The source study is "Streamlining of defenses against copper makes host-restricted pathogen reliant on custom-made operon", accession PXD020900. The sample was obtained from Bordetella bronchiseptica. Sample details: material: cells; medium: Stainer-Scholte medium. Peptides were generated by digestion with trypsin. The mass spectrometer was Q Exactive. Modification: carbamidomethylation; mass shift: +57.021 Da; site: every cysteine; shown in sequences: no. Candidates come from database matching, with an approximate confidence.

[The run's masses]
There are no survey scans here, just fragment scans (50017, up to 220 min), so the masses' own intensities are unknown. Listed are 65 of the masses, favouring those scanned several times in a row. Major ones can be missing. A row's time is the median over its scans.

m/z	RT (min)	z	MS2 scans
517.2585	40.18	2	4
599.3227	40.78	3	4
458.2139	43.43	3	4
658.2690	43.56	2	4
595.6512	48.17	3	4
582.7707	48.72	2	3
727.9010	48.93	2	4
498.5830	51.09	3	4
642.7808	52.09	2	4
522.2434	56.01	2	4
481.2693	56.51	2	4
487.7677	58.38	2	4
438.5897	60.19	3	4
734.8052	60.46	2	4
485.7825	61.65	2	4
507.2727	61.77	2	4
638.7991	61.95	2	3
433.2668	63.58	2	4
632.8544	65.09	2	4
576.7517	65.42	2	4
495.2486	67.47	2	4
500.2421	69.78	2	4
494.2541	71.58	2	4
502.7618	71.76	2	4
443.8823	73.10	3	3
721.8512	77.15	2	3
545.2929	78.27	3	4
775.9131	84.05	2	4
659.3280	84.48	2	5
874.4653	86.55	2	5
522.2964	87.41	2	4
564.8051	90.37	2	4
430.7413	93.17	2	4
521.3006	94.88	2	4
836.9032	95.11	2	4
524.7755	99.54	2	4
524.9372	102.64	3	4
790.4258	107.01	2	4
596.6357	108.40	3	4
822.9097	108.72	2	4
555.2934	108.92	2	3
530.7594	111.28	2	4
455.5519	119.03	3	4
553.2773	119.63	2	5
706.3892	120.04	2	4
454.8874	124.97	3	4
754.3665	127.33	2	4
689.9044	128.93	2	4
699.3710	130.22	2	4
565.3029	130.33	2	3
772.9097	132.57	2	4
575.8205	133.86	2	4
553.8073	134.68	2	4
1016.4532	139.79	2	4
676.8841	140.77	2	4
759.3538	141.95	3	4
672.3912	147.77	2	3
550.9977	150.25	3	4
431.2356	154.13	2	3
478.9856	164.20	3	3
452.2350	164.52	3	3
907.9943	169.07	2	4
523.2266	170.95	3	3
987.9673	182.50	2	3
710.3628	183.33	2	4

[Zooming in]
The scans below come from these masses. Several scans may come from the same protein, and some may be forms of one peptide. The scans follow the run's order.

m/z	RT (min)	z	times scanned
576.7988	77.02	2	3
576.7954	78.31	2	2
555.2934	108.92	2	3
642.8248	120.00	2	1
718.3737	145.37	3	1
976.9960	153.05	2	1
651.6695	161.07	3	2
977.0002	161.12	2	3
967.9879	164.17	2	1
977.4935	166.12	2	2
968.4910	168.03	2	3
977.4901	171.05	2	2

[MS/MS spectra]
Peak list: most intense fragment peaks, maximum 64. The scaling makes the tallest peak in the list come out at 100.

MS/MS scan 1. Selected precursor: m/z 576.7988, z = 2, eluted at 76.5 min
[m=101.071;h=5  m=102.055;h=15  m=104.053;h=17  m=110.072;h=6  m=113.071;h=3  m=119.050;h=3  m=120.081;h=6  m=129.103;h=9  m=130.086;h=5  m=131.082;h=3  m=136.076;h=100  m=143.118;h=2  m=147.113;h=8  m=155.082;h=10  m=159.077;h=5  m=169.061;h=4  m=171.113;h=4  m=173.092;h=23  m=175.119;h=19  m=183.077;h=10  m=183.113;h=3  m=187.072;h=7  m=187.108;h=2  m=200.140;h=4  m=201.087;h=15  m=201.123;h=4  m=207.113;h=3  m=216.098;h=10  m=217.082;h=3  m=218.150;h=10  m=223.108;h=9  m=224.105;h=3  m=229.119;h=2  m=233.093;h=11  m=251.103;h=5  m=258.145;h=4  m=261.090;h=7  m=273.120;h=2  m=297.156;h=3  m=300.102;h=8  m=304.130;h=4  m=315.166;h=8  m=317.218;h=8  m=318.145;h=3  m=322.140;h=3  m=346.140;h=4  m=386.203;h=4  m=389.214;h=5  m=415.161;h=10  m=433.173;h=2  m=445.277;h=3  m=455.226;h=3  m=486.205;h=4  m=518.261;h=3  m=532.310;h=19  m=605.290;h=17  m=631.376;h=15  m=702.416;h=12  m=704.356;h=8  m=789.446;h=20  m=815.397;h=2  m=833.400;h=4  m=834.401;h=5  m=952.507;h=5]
Fragment annotation:
| m/z | ion |
|---|---|
| 136.08 | imm(Y) |
| 173.09 | a2 |
| 789.45 | y8 |
| 532.31 | y5 |
| 631.38 | y6 |
| 201.09 | b2 |
| 102.06 | a1 |
| 702.42 | y7 |
| 233.09 | internal-YS-H2O |
| 216.10 | internal-SQ |
| 218.15 | y2 |
| 183.08 | b2-H2O |
| 129.10 | y1-H2O |
| 223.11 | internal-YS-CO |
| 317.22 | y3 |
| 147.11 | y1 |
| 315.17 | internal-VSQ |
| 251.10 | internal-YS |
| 130.09 | y1-NH3 |
| 101.07 | imm(Q) |
| 159.08 | internal-SA |
| 952.51 | y9 |
| 346.14 | b3-H2O |
| 201.12 | y2-NH3 |
| 386.20 | internal-AVSQ |
| 258.15 | y5-NH3^2 |
| 200.14 | y2-H2O |
| 304.13 | internal-AYS-H2O |
| 171.11 | internal-AV |
| 297.16 | internal-VSQ-H2O |
| 445.28 | y4 |
| 131.08 | internal-SA-CO |
| 322.14 | internal-AYS |
| 187.11 | internal-VS |
| 433.17 | b4-H2O |
| 143.12 | internal-AV-CO |
Possible sequences:
1. EAYSAVSQVAK (prob. 0.99)
From: Glutamate dehydrogenase (gdhA, A0ABR4RHF3)
Looks chimeric with: EGMEVSEVDR (2+), giving y1 175.12, b2 187.07, y3 389.21, y4 518.26, y5 605.29, y6 704.36, y7 833.40

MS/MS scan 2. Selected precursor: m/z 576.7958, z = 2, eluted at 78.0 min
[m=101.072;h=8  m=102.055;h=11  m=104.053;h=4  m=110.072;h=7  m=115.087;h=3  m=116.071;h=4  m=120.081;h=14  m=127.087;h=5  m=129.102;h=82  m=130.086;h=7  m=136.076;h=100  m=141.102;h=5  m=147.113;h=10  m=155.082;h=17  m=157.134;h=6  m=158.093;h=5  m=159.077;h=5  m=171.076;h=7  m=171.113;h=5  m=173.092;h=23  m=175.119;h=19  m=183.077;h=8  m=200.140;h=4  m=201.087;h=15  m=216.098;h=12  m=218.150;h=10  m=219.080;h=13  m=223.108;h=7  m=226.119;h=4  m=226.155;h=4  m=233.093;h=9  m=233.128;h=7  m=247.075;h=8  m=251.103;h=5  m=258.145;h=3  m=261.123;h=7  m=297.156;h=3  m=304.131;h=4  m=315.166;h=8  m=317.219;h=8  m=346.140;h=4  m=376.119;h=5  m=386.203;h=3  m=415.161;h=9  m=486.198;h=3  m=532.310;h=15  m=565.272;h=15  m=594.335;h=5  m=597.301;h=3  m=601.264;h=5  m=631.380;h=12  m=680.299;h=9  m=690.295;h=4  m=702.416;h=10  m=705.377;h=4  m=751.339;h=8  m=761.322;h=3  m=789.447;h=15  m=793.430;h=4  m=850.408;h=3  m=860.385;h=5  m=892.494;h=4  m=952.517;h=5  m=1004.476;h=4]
Same precursor as scan 1, but 2 min later. Recurring here: scan 1's y1, y2, y3, y5, y6, y7, y8 and y9.
Fragment annotation:
| m/z | ion |
|---|---|
| 136.08 | imm(Y) |
| 129.10 | y1-H2O |
| 173.09 | a2 |
| 532.31 | y5 |
| 201.09 | b2 |
| 789.45 | y8 |
| 631.38 | y6 |
| 102.06 | a1 |
| 218.15 | y2 |
| 147.11 | y1 |
| 702.42 | y7 |
| 183.08 | b2-H2O |
| 315.17 | internal-VSQ |
| 317.22 | y3 |
| 101.07 | imm(Q) |
| 130.09 | y1-NH3 |
| 952.52 | y9 |
| 346.14 | b3-H2O |
| 200.14 | y2-H2O |
| 386.20 | internal-AVSQ |
| 297.16 | internal-VSQ-H2O |
| 258.15 | y5-NH3^2 |
Possible sequences:
1. EAYSAVSQVAK (prob. 0.99)
From: Glutamate dehydrogenase (gdhA, A0ABR4RHF3)

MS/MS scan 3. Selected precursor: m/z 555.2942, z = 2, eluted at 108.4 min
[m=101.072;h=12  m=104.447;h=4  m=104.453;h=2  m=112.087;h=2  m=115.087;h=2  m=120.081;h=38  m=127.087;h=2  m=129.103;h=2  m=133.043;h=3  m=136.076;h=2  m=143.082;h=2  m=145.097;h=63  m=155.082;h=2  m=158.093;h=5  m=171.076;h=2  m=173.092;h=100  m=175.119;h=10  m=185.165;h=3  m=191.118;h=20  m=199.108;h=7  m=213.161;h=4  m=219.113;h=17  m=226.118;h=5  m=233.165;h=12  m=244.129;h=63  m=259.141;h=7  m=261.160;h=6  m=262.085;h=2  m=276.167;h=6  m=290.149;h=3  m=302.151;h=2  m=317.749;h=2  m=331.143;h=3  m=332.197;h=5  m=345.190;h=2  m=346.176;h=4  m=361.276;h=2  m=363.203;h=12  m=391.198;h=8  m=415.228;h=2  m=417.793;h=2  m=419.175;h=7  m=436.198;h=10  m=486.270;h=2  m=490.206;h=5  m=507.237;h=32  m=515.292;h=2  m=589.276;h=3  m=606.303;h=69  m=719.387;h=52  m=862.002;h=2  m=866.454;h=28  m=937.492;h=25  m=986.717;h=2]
Fragment annotation:
| m/z | ion |
|---|---|
| 173.09 | b2 |
| 606.30 | y5 |
| 244.13 | b3 |
| 145.10 | a2 |
| 719.39 | y6 |
| 120.08 | imm(F) |
| 507.24 | y4 |
| 866.45 | y7 |
| 937.49 | y8 |
| 191.12 | internal-AF-CO |
| 219.11 | internal-AF |
| 233.17 | internal-FI-CO |
| 363.20 | a4 |
| 175.12 | y1 |
| 436.20 | y3 |
| 391.20 | b4 |
| 419.18 | y3-NH3 |
| 259.14 | y2-NH3 |
| 276.17 | y2 |
| 261.16 | internal-FI |
| 490.21 | y4-NH3 |
| 226.12 | b3-H2O |
| 158.09 | y1-NH3 |
| 332.20 | internal-AFI |
| 213.16 | internal-IV |
| 185.17 | internal-IV-CO |
| 133.04 | imm(C(cam)) |
| 589.28 | y5-NH3 |
| 290.15 | internal-AAF |
| 331.14 | internal-VAC |
| 155.08 | b2-H2O |
| 262.09 | internal-CT |
| 143.08 | internal-AA |
| 486.27 | b5-H2O |
| 115.09 | internal-AA-CO |
| 112.09 | imm(R-NH3) |
Possible sequences:
1. TAAFIVACTR (prob. 0.99)
From: Glutamate dehydrogenase (gdhA, A0ABR4RHF3)

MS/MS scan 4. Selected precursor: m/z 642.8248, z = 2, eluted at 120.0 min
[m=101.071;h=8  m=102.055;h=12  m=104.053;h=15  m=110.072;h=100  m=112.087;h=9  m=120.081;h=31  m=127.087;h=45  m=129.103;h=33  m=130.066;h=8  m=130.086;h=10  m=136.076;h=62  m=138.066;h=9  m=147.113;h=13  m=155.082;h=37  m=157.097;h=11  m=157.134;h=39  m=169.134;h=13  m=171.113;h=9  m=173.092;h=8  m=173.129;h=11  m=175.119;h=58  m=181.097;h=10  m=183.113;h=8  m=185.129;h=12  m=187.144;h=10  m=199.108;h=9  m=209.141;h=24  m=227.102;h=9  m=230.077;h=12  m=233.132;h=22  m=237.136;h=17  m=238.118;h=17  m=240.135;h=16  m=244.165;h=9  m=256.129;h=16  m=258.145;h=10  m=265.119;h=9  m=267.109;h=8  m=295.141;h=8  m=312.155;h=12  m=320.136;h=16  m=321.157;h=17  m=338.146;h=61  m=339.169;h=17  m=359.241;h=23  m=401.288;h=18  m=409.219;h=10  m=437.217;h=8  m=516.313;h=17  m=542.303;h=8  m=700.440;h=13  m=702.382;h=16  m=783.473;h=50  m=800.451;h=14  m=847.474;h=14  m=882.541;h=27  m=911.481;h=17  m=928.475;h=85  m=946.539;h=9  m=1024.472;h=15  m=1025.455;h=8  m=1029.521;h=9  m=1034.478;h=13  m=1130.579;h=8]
Fragment annotation:
| m/z | ion |
|---|---|
| 928.48 | y8 |
| 175.12 | y1 |
| 127.09 | a2 |
| 155.08 | b2 |
| 401.29 | y3 |
| 339.17 | b4-H2O |
| 516.31 | y4 |
| 238.12 | b3-H2O |
| 702.38 | y6 |
| 256.13 | b3 |
| 102.06 | imm(E) |
| 112.09 | imm(R-NH3) |
| 1029.52 | y9 |
| 1130.58 | y10 |
Possible sequences:
1. GPTTPEADDILR (prob. 0.99)
From: Glutamate dehydrogenase (gdhA, A0ABR4RHF3)

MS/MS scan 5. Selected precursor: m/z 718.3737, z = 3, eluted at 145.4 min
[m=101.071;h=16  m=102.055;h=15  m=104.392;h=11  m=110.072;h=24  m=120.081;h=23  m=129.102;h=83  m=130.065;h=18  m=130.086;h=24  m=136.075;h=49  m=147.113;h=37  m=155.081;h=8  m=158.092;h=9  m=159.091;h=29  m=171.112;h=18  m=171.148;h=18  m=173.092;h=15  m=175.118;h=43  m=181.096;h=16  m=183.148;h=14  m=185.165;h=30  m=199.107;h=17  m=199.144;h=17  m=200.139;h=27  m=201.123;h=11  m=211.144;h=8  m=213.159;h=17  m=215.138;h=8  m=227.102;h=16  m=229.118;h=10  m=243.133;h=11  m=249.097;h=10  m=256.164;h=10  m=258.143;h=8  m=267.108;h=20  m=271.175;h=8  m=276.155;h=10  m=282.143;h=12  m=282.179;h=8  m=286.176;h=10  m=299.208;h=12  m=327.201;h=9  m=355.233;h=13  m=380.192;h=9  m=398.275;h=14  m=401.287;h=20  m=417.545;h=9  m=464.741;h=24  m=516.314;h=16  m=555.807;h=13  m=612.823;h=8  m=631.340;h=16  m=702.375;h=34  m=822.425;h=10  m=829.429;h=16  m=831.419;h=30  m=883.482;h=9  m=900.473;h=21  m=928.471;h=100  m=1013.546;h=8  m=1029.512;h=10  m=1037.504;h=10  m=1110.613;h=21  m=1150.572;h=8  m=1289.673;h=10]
Against scan 4, the neutral mass is about 868.46 Da heavier. Recurring here: that scan's y1, y3, y4, y6, y8 and y9.
Fragment annotation:
| m/z | ion |
|---|---|
| 928.47 | y8 |
| 175.12 | y1 |
| 702.38 | y6 |
| 831.42 | y7 |
| 200.14 | b2 |
| 464.74 | y8^2 |
| 401.29 | y3 |
| 516.31 | y4 |
| 631.34 | y5 |
| 102.06 | imm(E) |
| 398.28 | b4 |
| 299.21 | b3 |
| 1029.51 | y9 |
| 158.09 | y1-NH3 |
| 271.18 | y2-NH3 |
| 282.18 | b3-NH3 |
Possible sequences:
1. AKVVVEGAN(+0.98)GPTTPEADDILR (prob. 0.90)
From: Glutamate dehydrogenase (gdhA, A0ABR4RHF3)

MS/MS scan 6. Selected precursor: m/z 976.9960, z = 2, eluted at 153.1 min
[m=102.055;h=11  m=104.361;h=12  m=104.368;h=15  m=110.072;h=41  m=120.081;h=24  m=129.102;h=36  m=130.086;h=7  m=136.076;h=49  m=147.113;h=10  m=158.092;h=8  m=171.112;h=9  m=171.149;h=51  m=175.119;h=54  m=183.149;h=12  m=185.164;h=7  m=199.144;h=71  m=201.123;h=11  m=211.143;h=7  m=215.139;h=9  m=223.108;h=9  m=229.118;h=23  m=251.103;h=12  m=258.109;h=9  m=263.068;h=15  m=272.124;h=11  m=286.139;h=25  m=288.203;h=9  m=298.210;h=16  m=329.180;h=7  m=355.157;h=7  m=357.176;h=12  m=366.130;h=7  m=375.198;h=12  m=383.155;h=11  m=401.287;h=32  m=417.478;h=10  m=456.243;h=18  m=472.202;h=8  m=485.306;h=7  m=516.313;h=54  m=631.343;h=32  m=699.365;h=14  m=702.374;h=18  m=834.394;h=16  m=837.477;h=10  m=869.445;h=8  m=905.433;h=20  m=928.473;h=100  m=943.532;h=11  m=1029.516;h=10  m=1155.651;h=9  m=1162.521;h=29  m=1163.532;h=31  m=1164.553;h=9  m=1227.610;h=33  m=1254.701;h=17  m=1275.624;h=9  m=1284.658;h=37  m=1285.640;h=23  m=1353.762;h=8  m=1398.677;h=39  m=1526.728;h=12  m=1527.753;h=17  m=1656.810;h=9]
Against scan 4, this peptide measures about 668.34 Da heavier. The peaks in common include scan 4's y1, y3, y4, y6, y8 and y9.
Fragment annotation:
| m/z | ion |
|---|---|
| 928.47 | y8 |
| 199.14 | b2 |
| 516.31 | y4 |
| 175.12 | y1 |
| 171.15 | a2 |
| 1398.68 | y13 |
| 1284.66 | y12 |
| 1227.61 | y11 |
| 401.29 | y3 |
| 631.34 | y5 |
| 286.14 | internal-VEG |
| 229.12 | internal-VE |
| 702.37 | y6 |
| 298.21 | b3 |
| 357.18 | internal-VEGA |
| 1526.73 | y15 |
| 102.06 | imm(E) |
| 201.12 | internal-VE-CO |
| 1029.52 | y9 |
| 258.11 | internal-EGA |
| 288.20 | y2 |
| 158.09 | y1-NH3 |
Possible sequences:
1. VVVEGANGPTTPEADDILR (prob. 0.99)
From: Glutamate dehydrogenase (gdhA, A0ABR4RHF3)

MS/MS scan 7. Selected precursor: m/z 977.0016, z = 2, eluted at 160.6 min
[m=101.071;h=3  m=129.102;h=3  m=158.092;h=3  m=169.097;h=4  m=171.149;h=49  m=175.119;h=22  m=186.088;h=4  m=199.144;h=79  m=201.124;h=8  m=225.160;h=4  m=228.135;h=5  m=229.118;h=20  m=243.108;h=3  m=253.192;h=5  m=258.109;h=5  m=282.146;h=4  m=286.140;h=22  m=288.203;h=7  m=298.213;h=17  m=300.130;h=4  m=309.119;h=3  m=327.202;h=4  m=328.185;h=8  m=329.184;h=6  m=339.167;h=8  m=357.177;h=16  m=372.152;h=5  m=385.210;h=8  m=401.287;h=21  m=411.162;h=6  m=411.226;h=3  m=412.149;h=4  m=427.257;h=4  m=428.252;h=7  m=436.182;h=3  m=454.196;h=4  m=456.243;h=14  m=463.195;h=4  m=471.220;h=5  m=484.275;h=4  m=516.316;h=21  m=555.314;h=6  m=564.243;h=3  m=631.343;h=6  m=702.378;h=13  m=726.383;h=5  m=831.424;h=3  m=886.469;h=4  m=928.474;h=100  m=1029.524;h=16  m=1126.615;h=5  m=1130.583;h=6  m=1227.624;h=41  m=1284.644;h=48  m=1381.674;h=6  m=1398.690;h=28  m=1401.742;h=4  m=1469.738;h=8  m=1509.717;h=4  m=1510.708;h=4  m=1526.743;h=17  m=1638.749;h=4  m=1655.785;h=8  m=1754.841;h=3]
The same precursor as scan 6, but 8 min later. Recurring here: scan 6's y5, y6, y8, y9, y11, y12, y13 and y15.
Fragment annotation:
| m/z | ion |
|---|---|
| 928.47 | y8 |
| 199.14 | b2 |
| 171.15 | a2 |
| 1284.64 | y12 |
| 1227.62 | y11 |
| 1398.69 | y13 |
| 175.12 | y1 |
| 286.14 | internal-VEG |
| 516.32 | y4 |
| 401.29 | y3 |
| 229.12 | internal-VE |
| 298.21 | b3 |
| 1526.74 | y15 |
| 357.18 | internal-VEGA |
| 1029.52 | y9 |
| 702.38 | y6 |
| 1655.79 | y16 |
| 201.12 | internal-VE-CO |
| 385.21 | internal-VVEG |
| 1469.74 | y14 |
| 328.19 | internal-VVE |
| 288.20 | y2 |
| 631.34 | y5 |
| 555.31 | b6 |
| 1381.67 | y13-NH3 |
| 1130.58 | y10 |
| 726.38 | b8 |
| 372.15 | internal-EGAN |
| 258.11 | internal-EGA |
| 1638.75 | y16-NH3 |
| 1510.71 | y15-NH3+i |
| 484.28 | b5 |
| 427.26 | b4 |
| 186.09 | internal-AN |
| 300.13 | internal-GANG |
| 1509.72 | y15-NH3 |
| 158.09 | y1-NH3 |
| 243.11 | internal-GAN |
| 831.42 | y7 |
| 1754.84 | y17 |
Possible sequences:
1. VVVEGANGPTTPEADDILR (prob. 0.99)
From: Glutamate dehydrogenase (gdhA, A0ABR4RHF3)

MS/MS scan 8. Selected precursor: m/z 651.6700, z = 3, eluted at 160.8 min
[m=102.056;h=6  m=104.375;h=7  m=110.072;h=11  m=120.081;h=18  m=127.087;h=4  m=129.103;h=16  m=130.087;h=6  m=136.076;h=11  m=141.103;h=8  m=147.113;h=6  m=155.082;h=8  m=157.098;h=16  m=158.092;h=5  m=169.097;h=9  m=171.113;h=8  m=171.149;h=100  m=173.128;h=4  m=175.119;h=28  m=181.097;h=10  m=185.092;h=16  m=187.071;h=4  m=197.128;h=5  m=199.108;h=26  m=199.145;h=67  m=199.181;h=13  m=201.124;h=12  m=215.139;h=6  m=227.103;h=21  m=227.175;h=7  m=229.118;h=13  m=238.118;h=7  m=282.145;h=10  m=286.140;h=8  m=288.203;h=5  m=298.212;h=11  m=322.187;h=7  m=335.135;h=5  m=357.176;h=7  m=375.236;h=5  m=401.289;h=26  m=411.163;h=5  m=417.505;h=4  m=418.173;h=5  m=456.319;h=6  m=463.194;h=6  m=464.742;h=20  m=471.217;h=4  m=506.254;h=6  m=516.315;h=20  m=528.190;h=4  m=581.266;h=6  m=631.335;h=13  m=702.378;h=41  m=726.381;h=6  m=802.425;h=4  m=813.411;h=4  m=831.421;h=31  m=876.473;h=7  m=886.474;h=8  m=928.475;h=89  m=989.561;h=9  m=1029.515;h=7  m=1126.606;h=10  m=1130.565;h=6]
Same neutral mass as scan 7, at another charge and at about the same time. The peaks in common include scan 7's y3, y4, y5, y6, y7, y8, y9 and y10.
Fragment annotation:
| m/z | ion |
|---|---|
| 171.15 | a2 |
| 928.48 | y8 |
| 199.15 | b2 |
| 702.38 | y6 |
| 831.42 | y7 |
| 175.12 | y1 |
| 199.11 | internal-PT |
| 401.29 | y3 |
| 227.10 | internal-PE |
| 516.32 | y4 |
| 464.74 | y8^2 |
| 199.18 | internal-IL-CO |
| 229.12 | internal-VE |
| 631.34 | y5 |
| 201.12 | internal-VE-CO |
| 298.21 | b3 |
| 181.10 | internal-PT-H2O |
| 286.14 | internal-VEG |
| 155.08 | internal-GP |
| 171.11 | internal-PT-CO |
| 1029.52 | y9 |
| 227.18 | internal-IL |
| 357.18 | internal-VEGA |
| 102.06 | imm(E) |
| 1130.57 | y10 |
| 726.38 | b8 |
| 506.25 | y9-H2O^2 |
| 158.09 | y1-NH3 |
| 288.20 | y2 |
| 127.09 | internal-GP-CO |
| 187.07 | internal-EG |
| 813.41 | y7-H2O |
Possible sequences:
1. VVVEGANGPTTPEADDILR (prob. 0.99)
From: Glutamate dehydrogenase (gdhA, A0ABR4RHF3)

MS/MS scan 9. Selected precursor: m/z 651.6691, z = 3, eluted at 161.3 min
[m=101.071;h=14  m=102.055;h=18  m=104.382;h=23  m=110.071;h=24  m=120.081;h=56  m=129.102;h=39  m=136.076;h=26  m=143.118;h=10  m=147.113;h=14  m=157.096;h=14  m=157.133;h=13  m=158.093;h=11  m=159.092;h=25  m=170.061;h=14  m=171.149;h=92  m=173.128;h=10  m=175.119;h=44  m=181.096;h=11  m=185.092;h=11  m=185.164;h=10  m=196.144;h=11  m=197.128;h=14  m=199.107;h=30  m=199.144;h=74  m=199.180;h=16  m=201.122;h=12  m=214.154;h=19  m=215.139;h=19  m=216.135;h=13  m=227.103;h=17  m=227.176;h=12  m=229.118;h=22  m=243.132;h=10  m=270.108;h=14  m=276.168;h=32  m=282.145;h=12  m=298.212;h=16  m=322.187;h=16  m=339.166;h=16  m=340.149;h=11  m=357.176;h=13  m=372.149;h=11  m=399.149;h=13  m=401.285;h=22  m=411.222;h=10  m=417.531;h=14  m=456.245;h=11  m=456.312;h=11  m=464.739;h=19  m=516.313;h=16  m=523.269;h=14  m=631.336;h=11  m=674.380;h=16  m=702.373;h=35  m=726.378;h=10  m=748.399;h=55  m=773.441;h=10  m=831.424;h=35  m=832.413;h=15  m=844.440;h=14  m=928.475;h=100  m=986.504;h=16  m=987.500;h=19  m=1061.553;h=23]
Same precursor as scan 8. The peaks in common include that scan's y1, y3, y4, y5, y6, y7, y8 and y8^2.
Fragment annotation:
| m/z | ion |
|---|---|
| 928.48 | y8 |
| 171.15 | a2 |
| 199.14 | b2 |
| 175.12 | y1 |
| 831.42 | y7 |
| 702.37 | y6 |
| 401.29 | y3 |
| 464.74 | y8^2 |
| 102.06 | imm(E) |
| 516.31 | y4 |
| 298.21 | b3 |
| 357.18 | internal-VEGA |
| 158.09 | y1-NH3 |
| 372.15 | internal-EGAN |
| 631.34 | y5 |
| 726.38 | b8 |
Possible sequences:
1. VVVEGANGPTTPEADDILR (prob. 0.99)
From: Glutamate dehydrogenase (gdhA, A0ABR4RHF3)

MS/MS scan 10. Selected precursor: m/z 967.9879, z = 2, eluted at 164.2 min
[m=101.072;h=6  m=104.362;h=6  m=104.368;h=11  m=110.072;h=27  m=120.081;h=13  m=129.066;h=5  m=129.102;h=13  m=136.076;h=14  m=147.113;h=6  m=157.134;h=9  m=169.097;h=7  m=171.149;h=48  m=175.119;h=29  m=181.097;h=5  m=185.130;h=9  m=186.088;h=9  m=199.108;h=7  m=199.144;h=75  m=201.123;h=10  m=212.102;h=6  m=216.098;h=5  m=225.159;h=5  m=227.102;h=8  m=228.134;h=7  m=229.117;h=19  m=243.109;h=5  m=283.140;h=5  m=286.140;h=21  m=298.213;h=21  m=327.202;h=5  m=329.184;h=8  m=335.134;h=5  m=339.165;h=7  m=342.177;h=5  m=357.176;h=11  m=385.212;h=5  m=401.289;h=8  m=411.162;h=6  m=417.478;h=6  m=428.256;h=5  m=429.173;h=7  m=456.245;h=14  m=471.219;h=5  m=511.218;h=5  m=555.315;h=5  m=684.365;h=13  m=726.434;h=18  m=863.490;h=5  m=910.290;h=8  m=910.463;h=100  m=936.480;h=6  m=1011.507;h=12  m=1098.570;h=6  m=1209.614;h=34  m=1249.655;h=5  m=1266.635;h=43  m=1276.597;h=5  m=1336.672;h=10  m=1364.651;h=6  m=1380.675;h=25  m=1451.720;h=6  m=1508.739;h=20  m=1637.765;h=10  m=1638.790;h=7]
Fragment annotation:
| m/z | ion |
|---|---|
| 910.46 | y8 |
| 199.14 | b2 |
| 171.15 | a2 |
| 1266.64 | y12 |
| 1209.61 | y11 |
| 175.12 | y1 |
| 1380.68 | y13 |
| 286.14 | internal-VEG |
| 298.21 | b3 |
| 1508.74 | y15 |
| 229.12 | internal-VE |
| 684.37 | y6 |
| 1011.51 | y9 |
| 357.18 | internal-VEGA |
| 1637.77 | y16 |
| 201.12 | internal-VE-CO |
| 186.09 | internal-AN |
| 401.29 | y3 |
| 227.10 | internal-PE |
| 199.11 | internal-PT |
| 1451.72 | y14 |
| 101.07 | internal-GA-CO |
| 181.10 | internal-PT-H2O |
| 129.07 | internal-GA |
| 555.32 | b6 |
| 243.11 | internal-GAN |
Possible sequences:
1. VVVEGANGPTTPEAD(-18.01)DILR (prob. 0.45)
2. VVVEGANGPTTPEADD(-18.01)ILR (prob. 0.45)
The doubt is over which residue is modified.
From: Glutamate dehydrogenase (gdhA, A0ABR4RHF3)

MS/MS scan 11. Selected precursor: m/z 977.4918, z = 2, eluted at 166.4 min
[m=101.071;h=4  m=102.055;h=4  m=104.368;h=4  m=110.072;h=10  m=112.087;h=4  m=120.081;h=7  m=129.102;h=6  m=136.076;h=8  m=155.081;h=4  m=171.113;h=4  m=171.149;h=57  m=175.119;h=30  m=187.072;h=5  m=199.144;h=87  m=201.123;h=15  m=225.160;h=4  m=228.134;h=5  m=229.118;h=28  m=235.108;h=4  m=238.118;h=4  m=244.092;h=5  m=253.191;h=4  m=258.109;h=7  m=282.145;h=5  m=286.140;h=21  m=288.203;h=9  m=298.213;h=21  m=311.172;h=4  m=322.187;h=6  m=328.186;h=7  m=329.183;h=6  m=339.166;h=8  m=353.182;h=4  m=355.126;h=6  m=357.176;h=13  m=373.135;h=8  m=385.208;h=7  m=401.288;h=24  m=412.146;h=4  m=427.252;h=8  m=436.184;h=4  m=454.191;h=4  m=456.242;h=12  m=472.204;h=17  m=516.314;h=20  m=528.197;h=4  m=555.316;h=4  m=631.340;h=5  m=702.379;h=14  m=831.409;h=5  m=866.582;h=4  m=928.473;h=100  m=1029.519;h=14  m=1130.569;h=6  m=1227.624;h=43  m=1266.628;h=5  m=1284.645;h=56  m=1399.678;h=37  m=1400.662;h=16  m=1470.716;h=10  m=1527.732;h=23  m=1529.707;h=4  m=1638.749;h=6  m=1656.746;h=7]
Compared with scan 7, this peptide measures about 0.98 Da heavier. The peaks in common include scan 7's y4, y5, y6, y8, y9, y10, y11 and y12. Moved by the same mass: that scan's y13 to 1399.68, y14 to 1470.72, y15 to 1527.73.
Fragment annotation:
| m/z | ion |
|---|---|
| 928.47 | y8 |
| 199.14 | b2 |
| 171.15 | a2 |
| 1284.65 | y12 |
| 1227.62 | y11 |
| 1399.68 | y13 |
| 175.12 | y1 |
| 229.12 | internal-VE |
| 401.29 | y3 |
| 1527.73 | y15 |
| 298.21 | b3 |
| 286.14 | internal-VEG |
| 516.31 | y4 |
| 201.12 | internal-VE-CO |
| 1029.52 | y9 |
| 702.38 | y6 |
| 357.18 | internal-VEGA |
| 1470.72 | y14 |
| 288.20 | y2 |
| 373.14 | internal-EGAN(+0.98) |
| 427.25 | b4 |
| 385.21 | internal-VVEG |
| 328.19 | internal-VVE |
| 258.11 | internal-EGA |
| 1638.75 | y16-H2O |
| 1130.57 | y10 |
| 244.09 | internal-GAN(+0.98) |
| 631.34 | y5 |
| 1266.63 | y12-H2O |
| 187.07 | internal-EG |
| 555.32 | b6 |
| 155.08 | internal-GP |
| 102.06 | imm(E) |
| 112.09 | imm(R-NH3) |
| 528.20 | internal-PEADD |
Possible sequences:
1. VVVEGAN(+0.98)GPTTPEADDILR (prob. 0.99)
From: Glutamate dehydrogenase (gdhA, A0ABR4RHF3)

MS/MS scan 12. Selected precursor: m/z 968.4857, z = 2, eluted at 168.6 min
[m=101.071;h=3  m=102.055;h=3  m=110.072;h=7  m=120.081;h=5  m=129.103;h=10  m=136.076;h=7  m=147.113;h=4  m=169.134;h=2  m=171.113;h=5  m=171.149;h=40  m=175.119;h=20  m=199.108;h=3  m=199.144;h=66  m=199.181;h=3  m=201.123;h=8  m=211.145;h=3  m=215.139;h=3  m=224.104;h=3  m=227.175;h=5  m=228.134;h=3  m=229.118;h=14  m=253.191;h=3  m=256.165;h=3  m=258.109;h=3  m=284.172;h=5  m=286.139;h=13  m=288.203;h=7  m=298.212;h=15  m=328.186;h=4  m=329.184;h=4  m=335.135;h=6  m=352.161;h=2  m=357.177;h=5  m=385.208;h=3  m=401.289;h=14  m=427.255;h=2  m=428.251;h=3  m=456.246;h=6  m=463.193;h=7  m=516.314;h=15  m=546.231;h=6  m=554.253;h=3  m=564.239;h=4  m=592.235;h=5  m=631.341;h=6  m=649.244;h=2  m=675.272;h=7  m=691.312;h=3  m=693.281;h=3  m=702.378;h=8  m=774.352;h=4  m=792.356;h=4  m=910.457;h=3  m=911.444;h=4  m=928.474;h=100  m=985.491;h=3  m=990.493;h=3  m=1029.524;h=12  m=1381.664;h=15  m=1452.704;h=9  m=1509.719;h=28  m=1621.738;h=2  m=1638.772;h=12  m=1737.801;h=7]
Relative to scan 6, this peptide measures about 17.02 Da lighter. Shared peaks include that scan's y1, y2, y3, y4, y5, y6, y8 and y9. Shifted by that mass: that scan's y13 to 1381.66, y15 to 1509.72.
Fragment annotation:
| m/z | ion |
|---|---|
| 928.47 | y8 |
| 199.14 | b2 |
| 171.15 | a2 |
| 1509.72 | y15 |
| 175.12 | y1 |
| 1381.66 | y13 |
| 298.21 | b3 |
| 516.31 | y4 |
| 229.12 | internal-VE |
| 401.29 | y3 |
| 286.14 | internal-VEG |
| 1638.77 | y16 |
| 1029.52 | y9 |
| 1452.70 | y14 |
| 702.38 | y6 |
| 201.12 | internal-VE-CO |
| 288.20 | y2 |
| 631.34 | y5 |
| 227.18 | internal-IL |
| 357.18 | internal-VEGA |
| 171.11 | internal-PT-CO |
| 328.19 | internal-VVE |
| 911.44 | y8-NH3 |
| 910.46 | y8-H2O |
| 199.18 | internal-IL-CO |
| 258.11 | internal-EGA |
| 102.06 | imm(E) |
| 199.11 | internal-PT |
| 990.49 | b11-H2O |
| 385.21 | internal-VVEG |
| 1621.74 | y16-NH3 |
| 427.26 | b4 |
Possible sequences:
1. VVVEGAN(-17.03)GPTTPEADDILR (prob. 0.70)
From: Glutamate dehydrogenase (gdhA, A0ABR4RHF3), if the peptide is right

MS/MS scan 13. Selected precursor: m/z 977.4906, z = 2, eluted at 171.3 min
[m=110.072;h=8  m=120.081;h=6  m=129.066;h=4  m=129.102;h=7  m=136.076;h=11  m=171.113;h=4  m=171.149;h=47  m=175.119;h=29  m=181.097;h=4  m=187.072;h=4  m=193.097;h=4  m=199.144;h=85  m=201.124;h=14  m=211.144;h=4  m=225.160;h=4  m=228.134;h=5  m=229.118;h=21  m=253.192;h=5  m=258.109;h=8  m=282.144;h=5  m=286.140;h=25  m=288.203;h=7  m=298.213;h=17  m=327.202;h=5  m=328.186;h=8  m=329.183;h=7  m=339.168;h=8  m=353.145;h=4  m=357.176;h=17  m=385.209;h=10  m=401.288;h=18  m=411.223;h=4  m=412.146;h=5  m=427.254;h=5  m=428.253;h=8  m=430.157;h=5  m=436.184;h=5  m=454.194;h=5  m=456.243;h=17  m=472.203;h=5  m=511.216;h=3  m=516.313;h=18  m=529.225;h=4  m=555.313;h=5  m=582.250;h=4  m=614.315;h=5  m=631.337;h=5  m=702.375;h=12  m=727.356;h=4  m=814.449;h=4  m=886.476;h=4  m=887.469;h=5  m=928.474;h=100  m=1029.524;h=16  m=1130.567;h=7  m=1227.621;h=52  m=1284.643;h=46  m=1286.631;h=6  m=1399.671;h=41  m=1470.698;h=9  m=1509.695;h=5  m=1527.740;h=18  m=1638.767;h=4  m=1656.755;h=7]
The same precursor as scan 11, but 5 min later. The peaks in common include that scan's y8, y9, y10, y11, y12, y13, y14 and y15.
Fragment annotation:
| m/z | ion |
|---|---|
| 928.47 | y8 |
| 199.14 | b2 |
| 1227.62 | y11 |
| 171.15 | a2 |
| 1284.64 | y12 |
| 1399.67 | y13 |
| 175.12 | y1 |
| 286.14 | internal-VEG |
| 229.12 | internal-VE |
| 516.31 | y4 |
| 401.29 | y3 |
| 1527.74 | y15 |
| 357.18 | internal-VEGA |
| 298.21 | b3 |
| 1029.52 | y9 |
| 201.12 | internal-VE-CO |
| 702.38 | y6 |
| 385.21 | internal-VVEG |
| 1470.70 | y14 |
| 258.11 | internal-EGA |
| 328.19 | internal-VVE |
| 288.20 | y2 |
| 1130.57 | y10 |
| 1656.76 | y16 |
| 631.34 | y5 |
| 555.31 | b6 |
| 427.25 | b4 |
| 614.32 | y11^2 |
| 1638.77 | y16-H2O |
| 187.07 | internal-EG |
| 727.36 | b8 |
| 129.07 | internal-GA |
Possible sequences:
1. VVVEGAN(+0.98)GPTTPEADDILR (prob. 0.99)
From: Glutamate dehydrogenase (gdhA, A0ABR4RHF3)

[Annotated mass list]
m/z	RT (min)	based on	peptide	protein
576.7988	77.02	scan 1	EAYSAVSQVAK	gdhA
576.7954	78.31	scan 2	EAYSAVSQVAK	gdhA
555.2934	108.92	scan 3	TAAFIVACTR	gdhA
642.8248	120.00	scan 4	GPTTPEADDILR	gdhA
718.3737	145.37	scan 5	AKVVVEGAN(+0.98)GPTTPEADDILR	gdhA
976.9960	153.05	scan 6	VVVEGANGPTTPEADDILR	gdhA
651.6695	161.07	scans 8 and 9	VVVEGANGPTTPEADDILR	gdhA
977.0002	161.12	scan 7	VVVEGANGPTTPEADDILR	gdhA
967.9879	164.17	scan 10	VVVEGANGPTTPEAD(-18.01)DILR (site uncertain)	gdhA
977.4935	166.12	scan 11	VVVEGAN(+0.98)GPTTPEADDILR	gdhA
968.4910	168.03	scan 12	VVVEGAN(-17.03)GPTTPEADDILR (uncertain)	gdhA, if the peptide is right
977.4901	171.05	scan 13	VVVEGAN(+0.98)GPTTPEADDILR	gdhA

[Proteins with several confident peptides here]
- Scans 1, 2, 3, 4, 5, 6, 7, 8, 9, 10, 11 and 13: 5 peptides of Glutamate dehydrogenase (gdhA, A0ABR4RHF3). These scans cover residues 322-342, 390-400 and 408-417 of its 429 residues. Scan 12 may belong here too.